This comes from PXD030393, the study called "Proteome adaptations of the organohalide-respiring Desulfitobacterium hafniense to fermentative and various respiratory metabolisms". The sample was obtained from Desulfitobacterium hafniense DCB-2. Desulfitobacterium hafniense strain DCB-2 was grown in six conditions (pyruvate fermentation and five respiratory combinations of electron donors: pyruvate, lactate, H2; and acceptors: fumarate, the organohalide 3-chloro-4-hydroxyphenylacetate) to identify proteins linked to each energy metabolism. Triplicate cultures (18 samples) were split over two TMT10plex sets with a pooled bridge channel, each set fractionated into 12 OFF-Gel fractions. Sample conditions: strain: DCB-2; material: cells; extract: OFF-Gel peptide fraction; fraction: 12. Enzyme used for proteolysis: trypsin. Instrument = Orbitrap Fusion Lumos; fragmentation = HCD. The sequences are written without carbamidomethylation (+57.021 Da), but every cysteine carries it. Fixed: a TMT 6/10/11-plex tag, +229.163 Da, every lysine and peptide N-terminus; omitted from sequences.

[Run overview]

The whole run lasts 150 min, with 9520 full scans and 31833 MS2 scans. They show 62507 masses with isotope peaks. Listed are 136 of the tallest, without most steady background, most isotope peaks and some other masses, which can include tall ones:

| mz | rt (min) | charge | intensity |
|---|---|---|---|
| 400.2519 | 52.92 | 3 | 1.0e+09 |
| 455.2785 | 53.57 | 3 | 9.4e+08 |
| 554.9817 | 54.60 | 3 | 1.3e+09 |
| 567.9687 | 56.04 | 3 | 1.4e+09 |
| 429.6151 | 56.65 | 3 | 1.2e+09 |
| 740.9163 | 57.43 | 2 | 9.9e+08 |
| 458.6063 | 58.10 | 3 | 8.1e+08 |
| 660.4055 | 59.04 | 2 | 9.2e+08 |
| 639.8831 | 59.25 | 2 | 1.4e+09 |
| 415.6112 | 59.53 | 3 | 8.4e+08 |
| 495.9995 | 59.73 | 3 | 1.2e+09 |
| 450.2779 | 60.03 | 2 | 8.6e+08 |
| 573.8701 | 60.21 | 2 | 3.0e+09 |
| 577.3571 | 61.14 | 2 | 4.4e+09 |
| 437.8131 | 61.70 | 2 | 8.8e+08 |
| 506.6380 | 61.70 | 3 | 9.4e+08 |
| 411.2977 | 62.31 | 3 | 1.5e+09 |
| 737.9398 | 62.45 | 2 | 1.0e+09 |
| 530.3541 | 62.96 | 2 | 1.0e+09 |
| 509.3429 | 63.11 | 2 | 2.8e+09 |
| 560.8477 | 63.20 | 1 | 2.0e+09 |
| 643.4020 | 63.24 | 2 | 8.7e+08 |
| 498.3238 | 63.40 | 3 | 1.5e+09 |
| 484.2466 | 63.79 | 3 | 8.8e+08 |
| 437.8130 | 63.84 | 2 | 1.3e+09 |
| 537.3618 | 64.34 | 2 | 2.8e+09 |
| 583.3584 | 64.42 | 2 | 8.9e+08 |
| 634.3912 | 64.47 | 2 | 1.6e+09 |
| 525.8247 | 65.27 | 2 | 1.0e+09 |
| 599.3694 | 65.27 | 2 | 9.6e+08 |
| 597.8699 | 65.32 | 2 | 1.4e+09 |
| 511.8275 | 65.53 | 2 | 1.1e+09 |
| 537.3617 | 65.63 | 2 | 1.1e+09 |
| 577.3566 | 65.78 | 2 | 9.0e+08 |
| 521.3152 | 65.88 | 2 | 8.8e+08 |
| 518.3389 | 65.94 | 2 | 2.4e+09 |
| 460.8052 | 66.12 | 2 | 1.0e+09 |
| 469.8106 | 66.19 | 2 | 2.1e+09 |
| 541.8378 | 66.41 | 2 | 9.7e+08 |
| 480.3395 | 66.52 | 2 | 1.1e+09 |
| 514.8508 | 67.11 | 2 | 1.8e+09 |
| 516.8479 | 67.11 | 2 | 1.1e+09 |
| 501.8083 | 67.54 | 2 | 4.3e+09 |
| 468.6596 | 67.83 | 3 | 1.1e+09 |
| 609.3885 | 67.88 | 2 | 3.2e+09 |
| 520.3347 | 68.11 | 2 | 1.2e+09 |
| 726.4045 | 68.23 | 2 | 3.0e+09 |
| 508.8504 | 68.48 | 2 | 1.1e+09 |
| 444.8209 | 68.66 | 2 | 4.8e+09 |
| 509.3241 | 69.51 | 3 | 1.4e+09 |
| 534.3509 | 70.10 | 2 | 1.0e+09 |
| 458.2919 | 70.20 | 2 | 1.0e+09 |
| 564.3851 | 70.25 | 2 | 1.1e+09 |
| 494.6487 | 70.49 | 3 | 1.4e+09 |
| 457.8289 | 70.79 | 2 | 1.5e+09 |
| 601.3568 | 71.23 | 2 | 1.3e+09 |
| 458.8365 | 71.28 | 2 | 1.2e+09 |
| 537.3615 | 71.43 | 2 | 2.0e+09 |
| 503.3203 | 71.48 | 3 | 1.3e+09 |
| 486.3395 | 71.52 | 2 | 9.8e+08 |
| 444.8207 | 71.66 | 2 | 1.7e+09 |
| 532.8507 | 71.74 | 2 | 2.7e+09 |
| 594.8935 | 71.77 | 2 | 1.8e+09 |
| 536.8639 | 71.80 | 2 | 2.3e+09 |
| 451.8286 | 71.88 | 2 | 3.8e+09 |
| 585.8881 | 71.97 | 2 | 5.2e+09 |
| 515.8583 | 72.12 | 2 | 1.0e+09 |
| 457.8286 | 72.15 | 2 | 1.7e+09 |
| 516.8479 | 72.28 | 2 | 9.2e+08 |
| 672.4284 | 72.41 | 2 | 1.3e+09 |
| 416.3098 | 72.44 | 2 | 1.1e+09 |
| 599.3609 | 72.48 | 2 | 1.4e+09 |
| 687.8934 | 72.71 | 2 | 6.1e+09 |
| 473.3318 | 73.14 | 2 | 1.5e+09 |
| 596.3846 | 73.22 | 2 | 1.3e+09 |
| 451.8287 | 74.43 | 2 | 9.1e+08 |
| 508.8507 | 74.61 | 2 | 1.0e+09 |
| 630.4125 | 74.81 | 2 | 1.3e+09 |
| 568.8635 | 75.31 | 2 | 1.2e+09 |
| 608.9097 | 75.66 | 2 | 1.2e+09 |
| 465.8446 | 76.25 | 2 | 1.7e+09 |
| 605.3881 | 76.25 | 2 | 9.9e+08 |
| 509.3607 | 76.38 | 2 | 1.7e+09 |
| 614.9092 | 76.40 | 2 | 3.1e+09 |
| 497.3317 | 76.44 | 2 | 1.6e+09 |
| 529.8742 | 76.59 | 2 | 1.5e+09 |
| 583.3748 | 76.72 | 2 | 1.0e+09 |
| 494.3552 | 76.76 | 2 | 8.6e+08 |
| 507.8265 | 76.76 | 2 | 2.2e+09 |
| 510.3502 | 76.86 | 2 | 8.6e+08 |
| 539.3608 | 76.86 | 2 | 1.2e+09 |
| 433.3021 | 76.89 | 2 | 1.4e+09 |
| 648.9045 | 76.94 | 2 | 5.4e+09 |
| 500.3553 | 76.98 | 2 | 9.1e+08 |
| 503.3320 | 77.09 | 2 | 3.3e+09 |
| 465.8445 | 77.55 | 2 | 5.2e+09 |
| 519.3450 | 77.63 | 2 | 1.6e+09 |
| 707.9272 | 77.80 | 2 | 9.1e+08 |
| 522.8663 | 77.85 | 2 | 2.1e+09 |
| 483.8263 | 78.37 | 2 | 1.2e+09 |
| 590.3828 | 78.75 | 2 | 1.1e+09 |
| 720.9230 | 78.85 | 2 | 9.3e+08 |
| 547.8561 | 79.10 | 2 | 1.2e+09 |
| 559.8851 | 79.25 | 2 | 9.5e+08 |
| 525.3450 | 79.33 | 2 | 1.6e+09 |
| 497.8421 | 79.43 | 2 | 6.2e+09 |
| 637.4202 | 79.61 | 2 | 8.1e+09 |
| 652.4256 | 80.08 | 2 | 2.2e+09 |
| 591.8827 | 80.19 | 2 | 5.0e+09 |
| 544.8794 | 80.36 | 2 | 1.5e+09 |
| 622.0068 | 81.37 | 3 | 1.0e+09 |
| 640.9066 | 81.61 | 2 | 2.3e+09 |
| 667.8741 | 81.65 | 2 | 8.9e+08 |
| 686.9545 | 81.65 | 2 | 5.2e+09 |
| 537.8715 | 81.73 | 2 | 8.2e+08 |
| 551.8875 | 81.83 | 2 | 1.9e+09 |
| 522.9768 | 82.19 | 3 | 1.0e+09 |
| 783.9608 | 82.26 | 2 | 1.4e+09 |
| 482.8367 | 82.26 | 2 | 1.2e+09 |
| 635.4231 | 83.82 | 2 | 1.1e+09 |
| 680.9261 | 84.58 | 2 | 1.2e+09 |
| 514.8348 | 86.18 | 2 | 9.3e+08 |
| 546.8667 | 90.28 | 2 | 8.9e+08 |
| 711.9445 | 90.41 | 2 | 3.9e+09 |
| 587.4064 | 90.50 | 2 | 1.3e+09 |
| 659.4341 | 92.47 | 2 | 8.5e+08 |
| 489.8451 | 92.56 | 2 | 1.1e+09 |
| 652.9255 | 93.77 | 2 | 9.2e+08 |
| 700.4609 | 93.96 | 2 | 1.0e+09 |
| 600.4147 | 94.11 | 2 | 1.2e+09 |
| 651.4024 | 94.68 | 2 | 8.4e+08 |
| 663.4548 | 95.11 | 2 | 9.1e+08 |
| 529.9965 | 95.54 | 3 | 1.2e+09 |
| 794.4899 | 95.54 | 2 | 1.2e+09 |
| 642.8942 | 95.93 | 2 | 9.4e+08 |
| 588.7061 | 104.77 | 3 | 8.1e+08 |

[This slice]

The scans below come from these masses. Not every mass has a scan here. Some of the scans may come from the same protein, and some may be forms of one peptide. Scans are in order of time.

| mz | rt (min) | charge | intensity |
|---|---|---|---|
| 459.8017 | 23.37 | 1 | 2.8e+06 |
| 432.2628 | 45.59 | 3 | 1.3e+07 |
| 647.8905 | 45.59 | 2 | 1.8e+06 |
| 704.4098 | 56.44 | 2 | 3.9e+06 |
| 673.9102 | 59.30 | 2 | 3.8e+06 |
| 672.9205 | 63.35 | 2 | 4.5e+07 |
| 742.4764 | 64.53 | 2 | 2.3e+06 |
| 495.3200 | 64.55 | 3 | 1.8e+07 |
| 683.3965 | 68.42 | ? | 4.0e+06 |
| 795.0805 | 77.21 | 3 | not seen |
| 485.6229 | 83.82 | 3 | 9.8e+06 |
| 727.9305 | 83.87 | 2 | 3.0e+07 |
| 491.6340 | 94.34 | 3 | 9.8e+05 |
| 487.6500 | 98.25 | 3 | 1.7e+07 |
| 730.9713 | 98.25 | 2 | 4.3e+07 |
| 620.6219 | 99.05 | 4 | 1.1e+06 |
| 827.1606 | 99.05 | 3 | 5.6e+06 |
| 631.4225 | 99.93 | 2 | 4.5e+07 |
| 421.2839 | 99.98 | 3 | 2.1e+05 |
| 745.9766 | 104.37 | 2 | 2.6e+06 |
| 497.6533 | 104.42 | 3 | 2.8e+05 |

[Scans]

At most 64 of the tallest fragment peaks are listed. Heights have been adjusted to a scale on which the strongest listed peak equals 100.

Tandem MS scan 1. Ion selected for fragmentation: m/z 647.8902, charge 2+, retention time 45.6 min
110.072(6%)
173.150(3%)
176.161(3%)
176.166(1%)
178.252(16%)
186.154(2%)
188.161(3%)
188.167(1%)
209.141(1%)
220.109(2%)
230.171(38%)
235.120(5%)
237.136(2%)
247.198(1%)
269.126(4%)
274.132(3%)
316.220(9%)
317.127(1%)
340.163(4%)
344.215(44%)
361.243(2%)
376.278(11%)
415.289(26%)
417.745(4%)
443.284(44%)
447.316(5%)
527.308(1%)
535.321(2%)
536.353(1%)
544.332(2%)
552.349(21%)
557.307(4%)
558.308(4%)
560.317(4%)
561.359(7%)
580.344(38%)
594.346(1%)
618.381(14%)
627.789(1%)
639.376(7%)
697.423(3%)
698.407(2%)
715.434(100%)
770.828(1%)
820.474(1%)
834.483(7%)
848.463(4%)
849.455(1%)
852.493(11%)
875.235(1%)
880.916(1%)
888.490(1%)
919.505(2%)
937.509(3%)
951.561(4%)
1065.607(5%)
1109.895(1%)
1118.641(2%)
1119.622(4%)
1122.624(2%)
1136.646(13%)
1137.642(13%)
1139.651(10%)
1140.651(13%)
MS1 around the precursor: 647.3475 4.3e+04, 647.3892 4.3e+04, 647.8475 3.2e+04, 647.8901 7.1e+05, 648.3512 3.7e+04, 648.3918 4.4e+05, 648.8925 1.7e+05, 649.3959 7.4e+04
Best candidate: NVHPGNAK
P(correct): 0.99
Protein: Peptidase T (pepT, B8G1J0)
Fragment annotation: 110.072 is immonium H | 209.141 is int. VH-CO | 230.171 is whole tag | 235.120 is int. HP | 237.136 is int. VH | 269.126 is int. PGN | 316.220 is a1 | 340.163 is int. PGNA | 344.215 is b1 | 376.278 is y1 | 415.289 is a2 | 443.284 is b2 | 447.316 is y2 | 544.332 is y3-NH3 | 552.349 is a3 | 561.359 is y3 | 580.344 is b3 | 618.381 is y4 | 639.376 is parent-NH3++ | 698.407 is y5-NH3 | 715.434 is y5 | 848.463 is b6 | 852.493 is y6 | 919.505 is b7 | 951.561 is y7

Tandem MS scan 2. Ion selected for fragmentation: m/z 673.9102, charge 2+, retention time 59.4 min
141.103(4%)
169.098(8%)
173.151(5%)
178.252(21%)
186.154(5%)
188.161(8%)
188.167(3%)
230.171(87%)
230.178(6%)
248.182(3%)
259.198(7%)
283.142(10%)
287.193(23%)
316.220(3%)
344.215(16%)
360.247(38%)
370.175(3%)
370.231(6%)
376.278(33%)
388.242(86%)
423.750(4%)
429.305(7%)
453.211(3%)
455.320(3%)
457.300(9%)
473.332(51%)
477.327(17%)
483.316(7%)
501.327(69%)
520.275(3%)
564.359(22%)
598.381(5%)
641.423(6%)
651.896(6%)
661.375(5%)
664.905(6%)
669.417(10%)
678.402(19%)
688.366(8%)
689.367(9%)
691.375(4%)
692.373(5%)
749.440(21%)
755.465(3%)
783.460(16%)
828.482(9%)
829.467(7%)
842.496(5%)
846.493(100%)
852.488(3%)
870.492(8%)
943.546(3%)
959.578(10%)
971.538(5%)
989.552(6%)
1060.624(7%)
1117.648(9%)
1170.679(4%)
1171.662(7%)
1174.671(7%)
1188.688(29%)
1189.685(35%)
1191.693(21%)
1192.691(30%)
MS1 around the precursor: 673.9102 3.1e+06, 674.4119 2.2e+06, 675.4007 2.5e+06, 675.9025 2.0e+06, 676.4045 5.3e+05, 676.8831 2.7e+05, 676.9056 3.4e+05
Best candidate: GTLPANSTK
P(correct): 0.99
Protein: Peptidase T (pepT, B8G1J0)
Fragment annotation: 141.103 is int. PA-CO | 169.098 is int. PA | 230.171 is whole tag | 259.198 is a1 | 283.142 is int. PAN | 287.193 is b1 | 360.247 is a2 | 370.175 is int. PANS | 370.231 is b2-H2O | 376.278 is y1 | 388.242 is b2 | 423.750 is y6++ | 473.332 is a3 | 477.327 is y2 | 483.316 is b3-H2O | 501.327 is b3 | 564.359 is y3 | 598.381 is b4 | 641.423 is a5 | 661.375 is y4-NH3 | 664.905 is parent-H2O++ | 669.417 is b5 | 678.402 is y4 | 749.440 is y5 | 755.465 is a6 | 783.460 is b6 | 828.482 is y6-H2O | 829.467 is y6-NH3 | 842.496 is a7 | 846.493 is y6 | 852.488 is b7-H2O | 870.492 is b7 | 943.546 is a8 | 959.578 is y7 | 971.538 is b8 | 1060.624 is y8

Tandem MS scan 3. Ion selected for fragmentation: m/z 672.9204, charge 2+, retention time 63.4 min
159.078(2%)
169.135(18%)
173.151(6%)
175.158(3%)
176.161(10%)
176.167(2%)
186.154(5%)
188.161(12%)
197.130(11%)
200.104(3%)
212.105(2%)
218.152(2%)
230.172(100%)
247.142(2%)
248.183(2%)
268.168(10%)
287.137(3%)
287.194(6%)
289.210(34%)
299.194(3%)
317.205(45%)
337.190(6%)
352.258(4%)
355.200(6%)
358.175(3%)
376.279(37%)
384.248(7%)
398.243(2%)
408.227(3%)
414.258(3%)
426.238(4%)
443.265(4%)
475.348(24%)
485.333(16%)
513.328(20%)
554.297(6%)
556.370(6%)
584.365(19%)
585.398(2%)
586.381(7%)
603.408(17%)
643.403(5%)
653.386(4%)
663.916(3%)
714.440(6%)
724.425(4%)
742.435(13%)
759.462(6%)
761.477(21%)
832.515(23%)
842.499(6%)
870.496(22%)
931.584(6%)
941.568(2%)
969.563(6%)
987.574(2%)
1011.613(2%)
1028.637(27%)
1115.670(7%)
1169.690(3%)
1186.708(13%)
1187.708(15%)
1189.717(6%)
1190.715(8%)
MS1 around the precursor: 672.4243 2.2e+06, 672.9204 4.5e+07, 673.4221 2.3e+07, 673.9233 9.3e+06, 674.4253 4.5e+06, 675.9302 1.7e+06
Best candidate: SPVASAQVK
P(correct): 0.99
Protein: 3-phosphoshikimate 1-carboxyvinyltransferase (aroA, B8G2R0)
Fragment annotation: 159.078 is int. AS | 169.135 is int. PV-CO | 197.130 is int. PV | 200.104 is int. AQ | 230.172 is whole tag | 268.168 is int. PVA | 287.137 is int. SAQ | 289.210 is a1 | 317.205 is b1 | 355.200 is int. PVAS | 358.175 is int. ASAQ | 376.279 is y1 | 414.258 is b2 | 426.238 is int. PVASA | 475.348 is y2 | 485.333 is a3 | 513.328 is b3 | 554.297 is int. PVASAQ | 556.370 is a4 | 584.365 is b4 | 585.398 is y3-H2O | 586.381 is y3-NH3 | 603.408 is y3 | 653.386 is b5-H2O | 663.916 is parent-H2O++ | 714.440 is a6 | 724.425 is b6-H2O | 742.435 is b6 | 761.477 is y5 | 832.515 is y6 | 842.499 is a7 | 870.496 is b7 | 931.584 is y7 | 941.568 is a8 | 969.563 is b8 | 1011.613 is y8-NH3 | 1028.637 is y8

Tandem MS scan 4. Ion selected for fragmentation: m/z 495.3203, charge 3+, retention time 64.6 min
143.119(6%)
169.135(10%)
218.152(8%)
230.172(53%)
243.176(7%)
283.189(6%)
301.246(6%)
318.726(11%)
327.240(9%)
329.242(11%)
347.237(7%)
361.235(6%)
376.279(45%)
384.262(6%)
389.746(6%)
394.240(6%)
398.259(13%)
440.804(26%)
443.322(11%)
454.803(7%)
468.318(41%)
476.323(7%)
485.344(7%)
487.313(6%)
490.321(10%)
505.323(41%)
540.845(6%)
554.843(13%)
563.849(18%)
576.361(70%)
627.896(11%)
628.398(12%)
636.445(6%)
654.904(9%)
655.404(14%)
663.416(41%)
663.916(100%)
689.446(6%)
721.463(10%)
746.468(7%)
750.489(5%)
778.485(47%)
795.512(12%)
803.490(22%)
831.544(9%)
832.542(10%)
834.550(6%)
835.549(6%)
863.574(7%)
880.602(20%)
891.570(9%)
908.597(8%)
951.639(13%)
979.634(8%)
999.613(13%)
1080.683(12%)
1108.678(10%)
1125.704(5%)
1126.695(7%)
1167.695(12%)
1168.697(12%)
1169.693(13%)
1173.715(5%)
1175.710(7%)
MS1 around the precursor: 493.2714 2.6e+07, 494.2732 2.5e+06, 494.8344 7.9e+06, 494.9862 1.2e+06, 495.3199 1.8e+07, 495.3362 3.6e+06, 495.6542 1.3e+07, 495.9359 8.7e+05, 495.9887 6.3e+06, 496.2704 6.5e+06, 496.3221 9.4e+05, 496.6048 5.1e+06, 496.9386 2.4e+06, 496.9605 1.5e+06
Best candidate: VRPVGGIAEK
P(correct): 0.99
Protein: endopeptidase La (Dhaf_4930, B8G0I8)
Fragment annotation: 230.172 is whole tag | 243.176 is b2++ | 283.189 is b3-NH3++ | 301.246 is a1 | 329.242 is b1 | 361.235 is b5-NH3++ | 376.279 is y1 | 389.746 is b6-NH3++ | 398.259 is b6++ | 454.803 is b7++ | 468.318 is b2-NH3 | 485.344 is b2 | 487.313 is y2-H2O | 490.321 is b8++ | 505.323 is y2 | 554.843 is b9++ | 576.361 is y3 | 689.446 is y4 | 721.463 is b5-NH3 | 746.468 is y5 | 778.485 is b6-NH3 | 795.512 is b6 | 803.490 is y6 | 880.602 is a7 | 891.570 is b7-NH3 | 908.597 is b7 | 951.639 is a8 | 979.634 is b8 | 999.613 is y8 | 1080.683 is a9 | 1108.678 is b9

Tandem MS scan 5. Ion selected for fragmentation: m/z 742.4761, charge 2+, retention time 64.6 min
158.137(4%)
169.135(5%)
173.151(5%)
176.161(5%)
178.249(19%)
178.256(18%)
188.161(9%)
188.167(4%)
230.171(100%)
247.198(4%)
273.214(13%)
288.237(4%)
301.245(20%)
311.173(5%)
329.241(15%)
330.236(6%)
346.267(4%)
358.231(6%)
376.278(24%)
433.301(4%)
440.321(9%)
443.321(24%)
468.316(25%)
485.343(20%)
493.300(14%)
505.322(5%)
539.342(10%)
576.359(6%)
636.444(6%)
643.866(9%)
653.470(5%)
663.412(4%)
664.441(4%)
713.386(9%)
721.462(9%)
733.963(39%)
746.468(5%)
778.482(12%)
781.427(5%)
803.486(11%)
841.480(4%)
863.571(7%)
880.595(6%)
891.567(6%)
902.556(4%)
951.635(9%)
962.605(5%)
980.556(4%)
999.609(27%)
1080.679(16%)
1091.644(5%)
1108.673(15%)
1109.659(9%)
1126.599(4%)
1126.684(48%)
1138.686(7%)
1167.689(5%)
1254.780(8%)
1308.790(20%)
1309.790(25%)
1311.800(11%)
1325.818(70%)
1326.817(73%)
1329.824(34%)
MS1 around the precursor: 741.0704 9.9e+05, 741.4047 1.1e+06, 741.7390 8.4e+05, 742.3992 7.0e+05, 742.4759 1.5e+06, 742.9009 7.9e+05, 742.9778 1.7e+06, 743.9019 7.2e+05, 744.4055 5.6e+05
The same neutral mass as scan 4, at another charge and at about the same time. Shared peaks include that scan's b2, b9, y1, y2, y3, y5, y6 and y8.
Best candidate: VRPVGGIAEK
P(correct): 0.99
Protein: endopeptidase La (Dhaf_4930, B8G0I8)
Fragment annotation: 230.171 is whole tag | 301.245 is a1 | 311.173 is int. PVGG | 329.241 is b1 | 376.278 is y1 | 468.316 is b2-NH3 | 485.343 is b2 | 505.322 is y2 | 576.359 is y3 | 664.441 is b4-NH3 | 721.462 is b5-NH3 | 733.963 is parent-NH3++ | 746.468 is y5 | 778.482 is b6-NH3 | 803.486 is y6 | 891.567 is b7-NH3 | 902.556 is y7 | 962.605 is b8-NH3 | 999.609 is y8 | 1080.679 is a9 | 1091.644 is b9-NH3 | 1108.673 is b9 | 1138.686 is y9-NH3

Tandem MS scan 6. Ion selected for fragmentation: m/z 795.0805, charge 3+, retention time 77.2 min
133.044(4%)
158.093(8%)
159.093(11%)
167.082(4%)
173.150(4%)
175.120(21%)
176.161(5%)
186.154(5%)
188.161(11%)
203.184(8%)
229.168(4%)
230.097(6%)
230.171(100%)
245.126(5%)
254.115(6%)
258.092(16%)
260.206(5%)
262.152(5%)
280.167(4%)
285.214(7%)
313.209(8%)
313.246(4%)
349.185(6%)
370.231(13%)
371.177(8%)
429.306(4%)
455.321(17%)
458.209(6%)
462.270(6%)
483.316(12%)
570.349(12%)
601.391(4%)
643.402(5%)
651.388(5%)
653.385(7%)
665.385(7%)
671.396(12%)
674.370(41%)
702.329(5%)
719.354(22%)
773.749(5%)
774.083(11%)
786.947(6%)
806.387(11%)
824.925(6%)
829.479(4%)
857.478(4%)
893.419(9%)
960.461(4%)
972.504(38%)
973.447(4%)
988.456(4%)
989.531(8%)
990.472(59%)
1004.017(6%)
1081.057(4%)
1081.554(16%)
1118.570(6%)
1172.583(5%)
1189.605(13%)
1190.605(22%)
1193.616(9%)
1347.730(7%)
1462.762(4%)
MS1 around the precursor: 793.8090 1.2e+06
Best candidate: M(+15.99)GLSTWDKPSSPCLSSR
P(correct): 0.99
Protein: ExsB family protein (Dhaf_1385, B8G2C3)
Fragment annotation: 133.044 is immonium C(cam) | 158.093 is y1-NH3 | 159.093 is immonium W | 175.120 is y1 | 230.171 is whole tag | 245.126 is y2-NH3 | 262.152 is y2 | 349.185 is y3 | 370.231 is b2-CH4SO | 371.177 is int. PCL | 458.209 is int. SPCL | 462.270 is y4 | 483.316 is b3-CH4SO | 570.349 is b4-CH4SO | 671.396 is b5-CH4SO | 674.370 is y10++ | 702.329 is y6-NH3 | 719.354 is y6 | 773.749 is parent-CH4SO+++ | 774.083 is parent-CH4SO+++ M+1 | 806.387 is y7 | 824.925 is y12++ | 857.478 is b6-CH4SO | 893.419 is y8 | 972.504 is b7-CH4SO | 973.447 is y9-NH3 | 990.472 is y9 | 1004.017 is y16++ | 1347.730 is y10 | 1462.762 is y11

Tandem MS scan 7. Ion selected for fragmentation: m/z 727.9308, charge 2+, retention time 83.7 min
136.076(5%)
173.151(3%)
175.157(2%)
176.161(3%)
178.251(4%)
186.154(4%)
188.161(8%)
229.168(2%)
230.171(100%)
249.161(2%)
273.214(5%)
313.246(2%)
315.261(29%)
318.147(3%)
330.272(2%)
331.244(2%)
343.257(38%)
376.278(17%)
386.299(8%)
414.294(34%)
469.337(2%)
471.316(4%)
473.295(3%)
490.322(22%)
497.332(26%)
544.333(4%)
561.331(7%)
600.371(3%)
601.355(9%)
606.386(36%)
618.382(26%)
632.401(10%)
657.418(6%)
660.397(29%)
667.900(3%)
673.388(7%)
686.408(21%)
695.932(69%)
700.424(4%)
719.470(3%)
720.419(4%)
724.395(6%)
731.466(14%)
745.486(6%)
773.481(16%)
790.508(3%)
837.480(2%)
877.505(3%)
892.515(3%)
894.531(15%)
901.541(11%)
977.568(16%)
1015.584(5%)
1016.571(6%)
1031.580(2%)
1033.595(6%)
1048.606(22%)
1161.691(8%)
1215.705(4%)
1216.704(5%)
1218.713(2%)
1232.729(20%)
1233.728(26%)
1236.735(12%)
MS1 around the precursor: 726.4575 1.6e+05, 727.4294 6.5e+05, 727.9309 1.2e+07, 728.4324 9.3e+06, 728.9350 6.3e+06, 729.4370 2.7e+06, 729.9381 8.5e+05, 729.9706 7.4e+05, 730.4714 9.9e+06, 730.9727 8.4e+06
Best candidate: LAM(+15.99)YIQNK
P(correct): 0.99
Protein: Glycine--tRNA ligase alpha subunit (glyQ, B8FUJ1)
Fragment annotation: 136.076 is immonium Y | 230.171 is whole tag | 315.261 is a1 | 343.257 is b1 | 376.278 is y1 | 386.299 is a2 | 414.294 is b2 | 473.295 is y2-NH3 | 490.322 is y2 | 497.332 is b3-CH4SO | 561.331 is b3 | 600.371 is y3-H2O | 601.355 is y3-NH3 | 618.382 is y3 | 660.397 is b4-CH4SO | 695.932 is parent-CH4SO++ | 724.395 is b4 | 731.466 is y4 | 773.481 is b5-CH4SO | 837.480 is b5 | 877.505 is y5-NH3 | 894.531 is y5 | 901.541 is b6-CH4SO | 977.568 is y6-CH4SO | 1015.584 is b7-CH4SO | 1048.606 is y7-CH4SO

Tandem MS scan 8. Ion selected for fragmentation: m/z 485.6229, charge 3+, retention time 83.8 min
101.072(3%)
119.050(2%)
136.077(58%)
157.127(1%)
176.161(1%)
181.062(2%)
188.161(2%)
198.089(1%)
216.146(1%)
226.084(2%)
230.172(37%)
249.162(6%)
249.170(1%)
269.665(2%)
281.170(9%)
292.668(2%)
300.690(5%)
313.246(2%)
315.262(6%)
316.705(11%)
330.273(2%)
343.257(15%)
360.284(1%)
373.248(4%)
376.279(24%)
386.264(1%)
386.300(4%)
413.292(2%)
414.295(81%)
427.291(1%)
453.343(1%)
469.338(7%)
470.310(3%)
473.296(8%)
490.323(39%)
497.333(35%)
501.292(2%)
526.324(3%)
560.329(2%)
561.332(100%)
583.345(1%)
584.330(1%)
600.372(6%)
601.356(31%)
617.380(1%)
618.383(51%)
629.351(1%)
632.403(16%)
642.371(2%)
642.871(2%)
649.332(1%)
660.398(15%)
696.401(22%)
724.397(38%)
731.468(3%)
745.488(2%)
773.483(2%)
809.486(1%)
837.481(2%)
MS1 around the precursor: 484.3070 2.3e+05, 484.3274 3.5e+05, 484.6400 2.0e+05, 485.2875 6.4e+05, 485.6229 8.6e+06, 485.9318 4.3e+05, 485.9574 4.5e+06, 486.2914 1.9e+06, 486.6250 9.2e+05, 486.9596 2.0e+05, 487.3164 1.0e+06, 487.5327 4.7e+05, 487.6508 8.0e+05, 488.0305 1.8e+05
The same neutral mass as scan 7, at another charge and at about the same time. Recurring here: scan 7's b2, b3, b4, b5, y1, y2, y3 and y4.
Best candidate: LAM(+15.99)YIQNK
P(correct): 0.99
Protein: Glycine--tRNA ligase alpha subunit (glyQ, B8FUJ1)
Fragment annotation: 101.072 is immonium Q | 136.077 is immonium Y | 230.172 is whole tag | 315.262 is a1 | 343.257 is b1 | 376.279 is y1 | 386.300 is a2 | 414.295 is b2 | 473.296 is y2-NH3 | 490.323 is y2 | 497.333 is b3-CH4SO | 561.332 is b3 | 600.372 is y3-H2O | 601.356 is y3-NH3 | 618.383 is y3 | 660.398 is b4-CH4SO | 696.401 is a4 | 724.397 is b4 | 731.468 is y4 | 773.483 is b5-CH4SO | 809.486 is a5 | 837.481 is b5

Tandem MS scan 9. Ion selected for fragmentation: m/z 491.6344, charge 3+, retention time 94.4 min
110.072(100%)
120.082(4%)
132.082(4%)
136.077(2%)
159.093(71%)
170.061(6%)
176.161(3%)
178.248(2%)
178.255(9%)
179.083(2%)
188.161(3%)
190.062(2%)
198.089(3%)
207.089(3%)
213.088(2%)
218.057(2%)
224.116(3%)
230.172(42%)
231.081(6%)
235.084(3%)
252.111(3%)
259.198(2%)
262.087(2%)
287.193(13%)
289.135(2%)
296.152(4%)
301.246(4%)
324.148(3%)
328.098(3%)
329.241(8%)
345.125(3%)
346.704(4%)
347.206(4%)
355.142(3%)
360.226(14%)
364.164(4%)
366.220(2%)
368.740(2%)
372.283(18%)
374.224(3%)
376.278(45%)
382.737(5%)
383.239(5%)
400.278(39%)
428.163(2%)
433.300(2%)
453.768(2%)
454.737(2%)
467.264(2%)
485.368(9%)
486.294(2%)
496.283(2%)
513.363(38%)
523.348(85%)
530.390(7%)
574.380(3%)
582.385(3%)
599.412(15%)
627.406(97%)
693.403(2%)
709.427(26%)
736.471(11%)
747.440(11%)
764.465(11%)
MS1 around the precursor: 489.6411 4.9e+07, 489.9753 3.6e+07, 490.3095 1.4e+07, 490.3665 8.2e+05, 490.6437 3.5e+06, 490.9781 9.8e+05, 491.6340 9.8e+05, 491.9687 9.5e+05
Best candidate: GLLNHWFK
P(correct): 0.99
Protein: endopeptidase La (Dhaf_4930, B8G0I8)
Fragment annotation: 110.072 is immonium H | 120.082 is immonium F | 159.093 is immonium W | 224.116 is int. NH-CO | 230.172 is whole tag | 252.111 is int. NH | 259.198 is a1 | 287.193 is b1 | 296.152 is int. HW-CO | 324.148 is int. HW | 346.704 is y3-NH3++ | 372.283 is a2 | 374.224 is b5-NH3++ | 376.278 is y1 | 382.737 is b5++ | 400.278 is b2 | 467.264 is b6-NH3++ | 485.368 is a3 | 513.363 is b3 | 523.348 is y2 | 599.412 is a4 | 627.406 is b4 | 709.427 is y3 | 736.471 is a5 | 747.440 is b5-NH3 | 764.465 is b5

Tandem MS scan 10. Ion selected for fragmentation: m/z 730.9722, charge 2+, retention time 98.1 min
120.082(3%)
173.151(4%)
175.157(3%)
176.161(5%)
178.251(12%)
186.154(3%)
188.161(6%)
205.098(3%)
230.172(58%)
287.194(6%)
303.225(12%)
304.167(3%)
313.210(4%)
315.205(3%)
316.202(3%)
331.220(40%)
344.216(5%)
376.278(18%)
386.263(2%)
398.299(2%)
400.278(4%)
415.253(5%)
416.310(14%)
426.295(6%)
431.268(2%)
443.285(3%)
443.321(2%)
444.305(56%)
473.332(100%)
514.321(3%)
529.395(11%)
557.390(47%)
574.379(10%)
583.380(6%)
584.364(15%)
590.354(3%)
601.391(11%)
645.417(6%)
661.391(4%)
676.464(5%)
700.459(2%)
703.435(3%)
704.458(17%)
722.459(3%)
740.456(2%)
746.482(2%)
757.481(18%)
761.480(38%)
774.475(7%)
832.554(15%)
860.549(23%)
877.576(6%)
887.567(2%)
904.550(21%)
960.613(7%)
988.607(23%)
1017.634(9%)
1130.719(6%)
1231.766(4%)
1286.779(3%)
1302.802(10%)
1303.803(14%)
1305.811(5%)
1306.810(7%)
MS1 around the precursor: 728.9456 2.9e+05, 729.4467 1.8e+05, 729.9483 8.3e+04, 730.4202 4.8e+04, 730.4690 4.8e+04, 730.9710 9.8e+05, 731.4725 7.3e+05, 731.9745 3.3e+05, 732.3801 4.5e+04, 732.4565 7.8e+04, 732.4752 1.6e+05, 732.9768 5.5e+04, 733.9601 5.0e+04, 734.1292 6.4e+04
Best candidate: TLIFGVQPK
P(correct): 0.99
Protein: Hydrogenase maturation protease (Dhaf_2740, B8FWF4)
Fragment annotation: 120.082 is immonium F | 205.098 is int. FG | 230.172 is whole tag | 303.225 is a1 | 304.167 is int. FGV | 331.220 is b1 | 376.278 is y1 | 416.310 is a2 | 426.295 is b2-H2O | 431.268 is int. LIFG | 444.305 is b2 | 473.332 is y2 | 529.395 is a3 | 557.390 is b3 | 583.380 is y3-H2O | 584.364 is y3-NH3 | 601.391 is y3 | 676.464 is a4 | 700.459 is y4 | 704.458 is b4 | 722.459 is parent-NH3++ | 740.456 is y5-NH3 | 757.481 is y5 | 761.480 is b5 | 832.554 is a6 | 860.549 is b6 | 904.550 is y6 | 960.613 is a7 | 988.607 is b7 | 1017.634 is y7 | 1130.719 is y8

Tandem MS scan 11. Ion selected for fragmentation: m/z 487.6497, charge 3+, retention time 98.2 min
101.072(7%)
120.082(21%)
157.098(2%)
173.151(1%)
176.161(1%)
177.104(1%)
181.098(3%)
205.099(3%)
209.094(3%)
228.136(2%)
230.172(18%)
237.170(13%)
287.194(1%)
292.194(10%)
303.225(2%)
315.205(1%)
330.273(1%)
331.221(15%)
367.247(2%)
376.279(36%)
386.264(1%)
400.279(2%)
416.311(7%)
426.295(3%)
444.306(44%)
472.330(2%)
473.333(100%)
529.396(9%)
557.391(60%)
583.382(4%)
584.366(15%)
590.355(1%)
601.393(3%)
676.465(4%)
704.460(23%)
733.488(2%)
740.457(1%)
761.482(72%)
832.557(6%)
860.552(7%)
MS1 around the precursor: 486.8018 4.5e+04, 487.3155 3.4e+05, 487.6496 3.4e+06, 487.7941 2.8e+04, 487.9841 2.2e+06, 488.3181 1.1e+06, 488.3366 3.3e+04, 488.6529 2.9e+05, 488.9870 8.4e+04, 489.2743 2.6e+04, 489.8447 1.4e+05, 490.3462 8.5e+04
Same neutral mass as scan 10, at another charge and at about the same time. Shared peaks include that scan's b2, b3, b4, b5, b6, y1, y2 and y3.
Best candidate: TLIFGVQPK
P(correct): 0.99
Protein: Hydrogenase maturation protease (Dhaf_2740, B8FWF4)
Fragment annotation: 101.072 is immonium Q | 120.082 is immonium F | 157.098 is int. GV | 177.104 is int. FG-CO | 205.099 is int. FG | 228.136 is int. VQ | 230.172 is whole tag | 237.170 is y2++ | 303.225 is a1 | 331.221 is b1 | 376.279 is y1 | 416.311 is a2 | 426.295 is b2-H2O | 444.306 is b2 | 473.333 is y2 | 529.396 is a3 | 557.391 is b3 | 583.382 is y3-H2O | 584.366 is y3-NH3 | 601.393 is y3 | 676.465 is a4 | 704.460 is b4 | 733.488 is a5 | 740.457 is y5-NH3 | 761.482 is b5 | 832.557 is a6 | 860.552 is b6

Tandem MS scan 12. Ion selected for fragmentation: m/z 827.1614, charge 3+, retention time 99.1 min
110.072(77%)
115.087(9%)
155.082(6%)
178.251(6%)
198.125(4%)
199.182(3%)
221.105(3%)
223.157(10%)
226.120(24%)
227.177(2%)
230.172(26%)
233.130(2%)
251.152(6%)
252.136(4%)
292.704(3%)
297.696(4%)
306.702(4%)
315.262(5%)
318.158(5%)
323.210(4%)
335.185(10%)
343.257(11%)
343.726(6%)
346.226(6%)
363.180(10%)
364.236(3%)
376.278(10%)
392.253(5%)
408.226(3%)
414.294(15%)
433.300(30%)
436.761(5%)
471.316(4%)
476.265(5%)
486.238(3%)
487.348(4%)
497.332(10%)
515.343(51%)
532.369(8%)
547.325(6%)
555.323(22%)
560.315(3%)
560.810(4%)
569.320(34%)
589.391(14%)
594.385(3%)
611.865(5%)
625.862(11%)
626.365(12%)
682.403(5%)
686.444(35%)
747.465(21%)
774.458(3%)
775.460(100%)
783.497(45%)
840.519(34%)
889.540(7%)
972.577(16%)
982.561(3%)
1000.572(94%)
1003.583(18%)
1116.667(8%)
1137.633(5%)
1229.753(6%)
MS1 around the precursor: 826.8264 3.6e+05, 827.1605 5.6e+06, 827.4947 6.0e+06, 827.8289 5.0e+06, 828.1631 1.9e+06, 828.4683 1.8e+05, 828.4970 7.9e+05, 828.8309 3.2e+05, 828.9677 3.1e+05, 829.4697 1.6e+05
Best candidate: LATPYPQHIIIYGPPGVGK
P(correct): 0.99
Protein: endopeptidase La (Dhaf_4930, B8G0I8)
Fragment annotation: 110.072 is immonium H | 155.082 is int. GP | 198.125 is int. PQ-CO | 199.182 is int. II-CO | 223.157 is int. HI-CO | 226.120 is int. PQ | 227.177 is int. II | 230.172 is whole tag | 251.152 is int. HI | 252.136 is int. GPP | 315.262 is a1 | 343.257 is b1 | 343.726 is y5++ | 363.180 is int. PQH | 364.236 is int. HII | 376.278 is y1 | 392.253 is y6++ | 408.226 is int. PPGVG | 414.294 is b2 | 433.300 is y2 | 476.265 is int. PQHI | 486.238 is int. PYPQ | 487.348 is a3 | 497.332 is b3-H2O | 515.343 is b3 | 532.369 is y3 | 560.315 is b8-H2O++ | 560.810 is b8-NH3++ | 569.320 is b8++ | 589.391 is y4 | 594.385 is b4-H2O | 625.862 is b9++ | 626.365 is b9++ M+1 | 682.403 is b10++ | 686.444 is y5 | 747.465 is a5 | 775.460 is b5 | 783.497 is y6 | 840.519 is y7 | 972.577 is a7 | 982.561 is b7-H2O | 1000.572 is b7 | 1003.583 is y8 | 1116.667 is y9 | 1137.633 is b8 | 1229.753 is y10

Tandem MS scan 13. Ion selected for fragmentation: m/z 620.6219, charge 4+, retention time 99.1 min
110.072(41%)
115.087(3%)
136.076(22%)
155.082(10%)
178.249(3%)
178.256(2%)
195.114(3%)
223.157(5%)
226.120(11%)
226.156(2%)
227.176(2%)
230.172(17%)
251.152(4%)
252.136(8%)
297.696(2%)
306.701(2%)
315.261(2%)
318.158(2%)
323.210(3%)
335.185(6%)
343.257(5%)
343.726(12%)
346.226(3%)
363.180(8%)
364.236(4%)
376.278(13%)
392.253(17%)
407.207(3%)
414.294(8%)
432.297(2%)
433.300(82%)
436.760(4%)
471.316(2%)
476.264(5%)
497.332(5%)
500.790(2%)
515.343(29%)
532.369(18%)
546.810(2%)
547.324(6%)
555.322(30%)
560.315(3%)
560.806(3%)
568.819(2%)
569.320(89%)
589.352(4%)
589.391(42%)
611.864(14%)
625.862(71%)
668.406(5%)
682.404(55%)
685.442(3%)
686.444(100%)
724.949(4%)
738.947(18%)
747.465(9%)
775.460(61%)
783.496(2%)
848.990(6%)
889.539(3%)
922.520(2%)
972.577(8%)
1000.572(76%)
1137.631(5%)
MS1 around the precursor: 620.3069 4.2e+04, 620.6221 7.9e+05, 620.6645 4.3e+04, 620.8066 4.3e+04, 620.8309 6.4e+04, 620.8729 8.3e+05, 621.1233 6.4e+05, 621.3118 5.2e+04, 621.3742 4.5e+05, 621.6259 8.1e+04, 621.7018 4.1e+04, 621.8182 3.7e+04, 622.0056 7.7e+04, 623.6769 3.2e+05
The same neutral mass as scan 12, at another charge and at about the same time. The peaks in common include that scan's y1, y2, y3, y4, y5, y5++, y6 and y6++.
Best candidate: LATPYPQHIIIYGPPGVGK
P(correct): 0.99
Protein: endopeptidase La (Dhaf_4930, B8G0I8)
Fragment annotation: 110.072 is immonium H | 136.076 is immonium Y | 155.082 is int. GP | 195.114 is int. PP | 223.157 is int. HI-CO | 226.120 is int. PQ | 227.176 is int. II | 230.172 is whole tag | 251.152 is int. HI | 252.136 is int. GPP | 315.261 is a1 | 343.257 is b1 | 343.726 is y5++ | 363.180 is int. PQH | 364.236 is int. HII | 376.278 is y1 | 392.253 is y6++ | 414.294 is b2 | 433.300 is y2 | 476.264 is int. PQHI | 497.332 is b3-H2O | 515.343 is b3 | 532.369 is y3 | 560.315 is b8-H2O++ | 560.806 is b8-NH3++ | 569.320 is b8++ | 589.352 is int. PQHII | 589.391 is y4 | 625.862 is b9++ | 682.404 is b10++ | 686.444 is y5 | 738.947 is b11++ | 747.465 is a5 | 775.460 is b5 | 783.496 is y6 | 848.990 is b13++ | 972.577 is a7 | 1000.572 is b7 | 1137.631 is b8

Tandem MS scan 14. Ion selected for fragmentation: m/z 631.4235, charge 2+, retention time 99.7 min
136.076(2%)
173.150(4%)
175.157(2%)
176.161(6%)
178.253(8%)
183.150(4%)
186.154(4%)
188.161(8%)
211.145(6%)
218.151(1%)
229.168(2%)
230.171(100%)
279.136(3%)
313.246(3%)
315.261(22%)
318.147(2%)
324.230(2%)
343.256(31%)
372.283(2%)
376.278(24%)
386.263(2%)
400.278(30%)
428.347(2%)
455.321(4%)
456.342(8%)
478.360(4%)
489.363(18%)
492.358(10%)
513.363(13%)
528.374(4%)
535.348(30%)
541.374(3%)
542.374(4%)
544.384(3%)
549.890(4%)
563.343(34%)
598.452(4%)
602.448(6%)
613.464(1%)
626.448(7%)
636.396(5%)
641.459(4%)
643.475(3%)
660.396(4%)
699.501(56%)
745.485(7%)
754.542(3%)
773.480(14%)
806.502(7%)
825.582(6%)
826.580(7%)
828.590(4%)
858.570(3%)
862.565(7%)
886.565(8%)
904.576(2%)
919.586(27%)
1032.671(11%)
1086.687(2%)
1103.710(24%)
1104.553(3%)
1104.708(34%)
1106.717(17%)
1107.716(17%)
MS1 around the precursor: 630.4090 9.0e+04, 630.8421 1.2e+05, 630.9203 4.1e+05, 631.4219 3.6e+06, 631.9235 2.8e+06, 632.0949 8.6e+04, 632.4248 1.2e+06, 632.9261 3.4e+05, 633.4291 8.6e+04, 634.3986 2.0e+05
Best candidate: LGYPLLK
P(correct): 0.99
Protein: Glycine--tRNA ligase alpha subunit (glyQ, B8FUJ1)
Fragment annotation: 136.076 is immonium Y | 183.150 is int. PL-CO | 211.145 is int. PL | 230.171 is whole tag | 315.261 is a1 | 318.147 is int. GYP | 324.230 is int. PLL | 343.256 is b1 | 372.283 is a2 | 376.278 is y1 | 400.278 is b2 | 489.363 is y2 | 535.348 is a3 | 563.343 is b3 | 602.448 is y3 | 660.396 is b4 | 699.501 is y4 | 745.485 is a5 | 773.480 is b5 | 858.570 is a6 | 862.565 is y5 | 886.565 is b6 | 919.586 is y6

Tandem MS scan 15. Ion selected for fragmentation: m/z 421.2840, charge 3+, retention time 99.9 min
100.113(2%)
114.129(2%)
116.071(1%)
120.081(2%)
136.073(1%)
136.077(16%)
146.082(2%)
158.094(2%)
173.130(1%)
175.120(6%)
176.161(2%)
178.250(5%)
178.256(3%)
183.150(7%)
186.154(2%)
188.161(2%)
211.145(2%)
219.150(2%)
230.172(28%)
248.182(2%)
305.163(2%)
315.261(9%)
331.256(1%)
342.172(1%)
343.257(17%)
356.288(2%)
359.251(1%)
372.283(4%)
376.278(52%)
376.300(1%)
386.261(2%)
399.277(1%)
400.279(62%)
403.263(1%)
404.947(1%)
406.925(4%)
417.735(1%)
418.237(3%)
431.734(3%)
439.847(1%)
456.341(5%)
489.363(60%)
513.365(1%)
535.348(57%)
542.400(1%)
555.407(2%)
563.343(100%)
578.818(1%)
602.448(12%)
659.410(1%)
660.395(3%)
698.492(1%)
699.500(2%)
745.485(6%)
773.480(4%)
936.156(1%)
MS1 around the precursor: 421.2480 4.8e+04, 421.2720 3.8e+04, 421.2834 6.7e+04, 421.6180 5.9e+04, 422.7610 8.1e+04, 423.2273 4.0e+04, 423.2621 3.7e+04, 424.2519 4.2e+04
Same neutral mass as scan 14, at another charge and at about the same time. The peaks in common include that scan's b2, b3, b4, b5, y1, y2, y3 and y4.
Best candidate: LGYPLLK
P(correct): 0.99
Protein: Glycine--tRNA ligase alpha subunit (glyQ, B8FUJ1)
Fragment annotation: 136.077 is immonium Y | 183.150 is int. PL-CO | 211.145 is int. PL | 230.172 is whole tag | 315.261 is a1 | 343.257 is b1 | 359.251 is y1-NH3 | 372.283 is a2 | 376.278 is y1 | 400.279 is b2 | 489.363 is y2 | 535.348 is a3 | 563.343 is b3 | 602.448 is y3 | 660.395 is b4 | 699.500 is y4 | 745.485 is a5 | 773.480 is b5

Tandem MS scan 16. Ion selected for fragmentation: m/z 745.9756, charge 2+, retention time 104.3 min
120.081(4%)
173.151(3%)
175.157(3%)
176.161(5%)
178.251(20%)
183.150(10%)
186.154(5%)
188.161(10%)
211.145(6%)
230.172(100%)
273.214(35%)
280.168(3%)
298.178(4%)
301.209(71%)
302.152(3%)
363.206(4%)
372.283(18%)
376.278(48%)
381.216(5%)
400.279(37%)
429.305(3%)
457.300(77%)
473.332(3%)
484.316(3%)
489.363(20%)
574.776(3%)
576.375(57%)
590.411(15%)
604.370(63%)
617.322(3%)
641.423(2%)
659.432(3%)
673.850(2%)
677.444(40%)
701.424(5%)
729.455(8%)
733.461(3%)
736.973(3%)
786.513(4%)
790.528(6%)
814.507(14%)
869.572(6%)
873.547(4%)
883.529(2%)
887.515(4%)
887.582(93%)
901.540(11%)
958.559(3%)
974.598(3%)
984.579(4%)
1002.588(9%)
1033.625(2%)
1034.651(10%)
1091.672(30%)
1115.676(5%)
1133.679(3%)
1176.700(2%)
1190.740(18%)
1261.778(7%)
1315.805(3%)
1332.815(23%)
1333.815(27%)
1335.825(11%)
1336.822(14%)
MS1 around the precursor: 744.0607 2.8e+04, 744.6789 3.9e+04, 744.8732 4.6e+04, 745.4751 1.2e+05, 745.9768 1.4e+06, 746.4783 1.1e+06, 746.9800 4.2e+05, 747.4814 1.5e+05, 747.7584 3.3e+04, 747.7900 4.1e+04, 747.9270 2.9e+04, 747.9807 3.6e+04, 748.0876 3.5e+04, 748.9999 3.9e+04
Best candidate: AVGFPLSTLK
P(correct): 0.99
Protein: Pseudouridine synthase (Dhaf_3411, B8FPJ7)
Fragment annotation: 120.081 is immonium F | 183.150 is int. PL-CO | 211.145 is int. PL | 230.172 is whole tag | 273.214 is a1 | 280.168 is int. PLS-H2O | 298.178 is int. PLS | 301.209 is b1 | 302.152 is int. GFP | 372.283 is a2 | 376.278 is y1 | 400.279 is b2 | 429.305 is a3 | 457.300 is b3 | 489.363 is y2 | 576.375 is a4 | 590.411 is y3 | 604.370 is b4 | 659.432 is y4-H2O | 677.444 is y4 | 701.424 is b5 | 736.973 is parent-H2O++ | 786.513 is a6 | 790.528 is y5 | 814.507 is b6 | 869.572 is y6-H2O | 873.547 is a7 | 883.529 is b7-H2O | 887.582 is y6 | 901.540 is b7 | 974.598 is a8 | 984.579 is b8-H2O | 1002.588 is b8 | 1034.651 is y7 | 1091.672 is y8 | 1115.676 is b9 | 1190.740 is y9

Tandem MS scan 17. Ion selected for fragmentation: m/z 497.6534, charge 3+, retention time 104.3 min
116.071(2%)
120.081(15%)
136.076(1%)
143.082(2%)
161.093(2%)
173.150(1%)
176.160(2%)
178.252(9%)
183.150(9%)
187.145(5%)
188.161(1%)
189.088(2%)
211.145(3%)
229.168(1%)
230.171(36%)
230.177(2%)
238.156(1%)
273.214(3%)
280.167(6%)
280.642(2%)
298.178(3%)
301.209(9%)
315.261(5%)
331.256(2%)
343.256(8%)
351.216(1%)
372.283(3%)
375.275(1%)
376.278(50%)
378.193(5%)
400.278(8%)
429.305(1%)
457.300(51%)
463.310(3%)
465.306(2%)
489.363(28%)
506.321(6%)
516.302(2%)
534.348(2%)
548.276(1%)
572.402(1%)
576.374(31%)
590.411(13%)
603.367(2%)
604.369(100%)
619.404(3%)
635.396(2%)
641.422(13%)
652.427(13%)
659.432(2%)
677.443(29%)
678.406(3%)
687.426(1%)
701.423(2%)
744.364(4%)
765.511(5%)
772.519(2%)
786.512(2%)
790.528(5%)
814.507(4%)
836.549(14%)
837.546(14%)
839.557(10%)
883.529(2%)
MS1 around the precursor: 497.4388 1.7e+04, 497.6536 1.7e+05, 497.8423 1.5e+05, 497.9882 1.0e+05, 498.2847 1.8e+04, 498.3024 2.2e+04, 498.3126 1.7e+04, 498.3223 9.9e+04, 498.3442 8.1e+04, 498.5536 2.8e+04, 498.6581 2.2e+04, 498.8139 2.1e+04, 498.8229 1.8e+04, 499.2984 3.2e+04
Same neutral mass as scan 16, at another charge and at about the same time. Recurring here: scan 16's b4, b5, b6, y1, y2, y3, y4 and y5.
Best candidate: AVGFPLSTLK
P(correct): 0.99
Protein: Pseudouridine synthase (Dhaf_3411, B8FPJ7)
Fragment annotation: 120.081 is immonium F | 161.093 is int. ST-CO | 183.150 is int. PL-CO | 189.088 is int. ST | 211.145 is int. PL | 230.171 is whole tag | 273.214 is a1 | 280.167 is int. PLS-H2O | 298.178 is int. PLS | 301.209 is b1 | 372.283 is a2 | 376.278 is y1 | 400.278 is b2 | 429.305 is a3 | 457.300 is b3 | 489.363 is y2 | 572.402 is y3-H2O | 576.374 is a4 | 590.411 is y3 | 604.369 is b4 | 659.432 is y4-H2O | 677.443 is y4 | 701.423 is b5 | 772.519 is y5-H2O | 786.512 is a6 | 790.528 is y5 | 814.507 is b6 | 883.529 is b7-H2O

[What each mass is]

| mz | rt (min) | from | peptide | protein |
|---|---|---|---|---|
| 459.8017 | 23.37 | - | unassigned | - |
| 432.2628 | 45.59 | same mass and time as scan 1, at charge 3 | NVHPGNAK | pepT |
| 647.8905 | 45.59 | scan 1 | NVHPGNAK | pepT |
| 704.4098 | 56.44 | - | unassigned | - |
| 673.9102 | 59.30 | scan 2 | GTLPANSTK | pepT |
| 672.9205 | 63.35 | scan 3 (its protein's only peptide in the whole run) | SPVASAQVK | aroA (rests on one peptide) |
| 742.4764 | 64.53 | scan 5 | VRPVGGIAEK | endopeptidase La (B8G0I8) |
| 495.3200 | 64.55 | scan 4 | VRPVGGIAEK | endopeptidase La (B8G0I8) |
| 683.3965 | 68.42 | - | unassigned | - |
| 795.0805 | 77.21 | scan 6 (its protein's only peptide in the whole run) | M(+15.99)GLSTWDKPSSPCLSSR | ExsB family protein (B8G2C3) (rests on one peptide) |
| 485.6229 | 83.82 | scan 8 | LAM(+15.99)YIQNK | glyQ |
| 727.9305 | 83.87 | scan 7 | LAM(+15.99)YIQNK | glyQ |
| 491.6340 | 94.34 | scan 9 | GLLNHWFK | endopeptidase La (B8G0I8) |
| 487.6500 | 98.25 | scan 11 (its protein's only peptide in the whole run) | TLIFGVQPK | Hydrogenase maturation protease (B8FWF4) (rests on one peptide) |
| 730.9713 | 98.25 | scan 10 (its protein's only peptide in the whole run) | TLIFGVQPK | Hydrogenase maturation protease (B8FWF4) (rests on one peptide) |
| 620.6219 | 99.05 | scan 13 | LATPYPQHIIIYGPPGVGK | endopeptidase La (B8G0I8) |
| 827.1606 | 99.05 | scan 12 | LATPYPQHIIIYGPPGVGK | endopeptidase La (B8G0I8) |
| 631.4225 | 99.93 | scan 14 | LGYPLLK | glyQ |
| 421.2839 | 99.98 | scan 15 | LGYPLLK | glyQ |
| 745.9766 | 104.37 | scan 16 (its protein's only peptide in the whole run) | AVGFPLSTLK | Pseudouridine synthase (B8FPJ7) (rests on one peptide) |
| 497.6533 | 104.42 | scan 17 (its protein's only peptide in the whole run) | AVGFPLSTLK | Pseudouridine synthase (B8FPJ7) (rests on one peptide) |

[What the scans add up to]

- Scans 1 and 2: 2 peptides of Peptidase T (pepT, B8G1J0). These scans cover residues 59-67 and 222-229 of its 410 residues.
- Scans 4, 5, 9, 12 and 13: 3 peptides of endopeptidase La (Dhaf_4930, B8G0I8). These scans cover residues 3-10, 212-230 and 597-606 of its 652 residues.
- Scans 7, 8, 14 and 15: 2 peptides of Glycine--tRNA ligase alpha subunit (glyQ, B8FUJ1). These scans cover residues 164-171 and 282-288 of its 296 residues.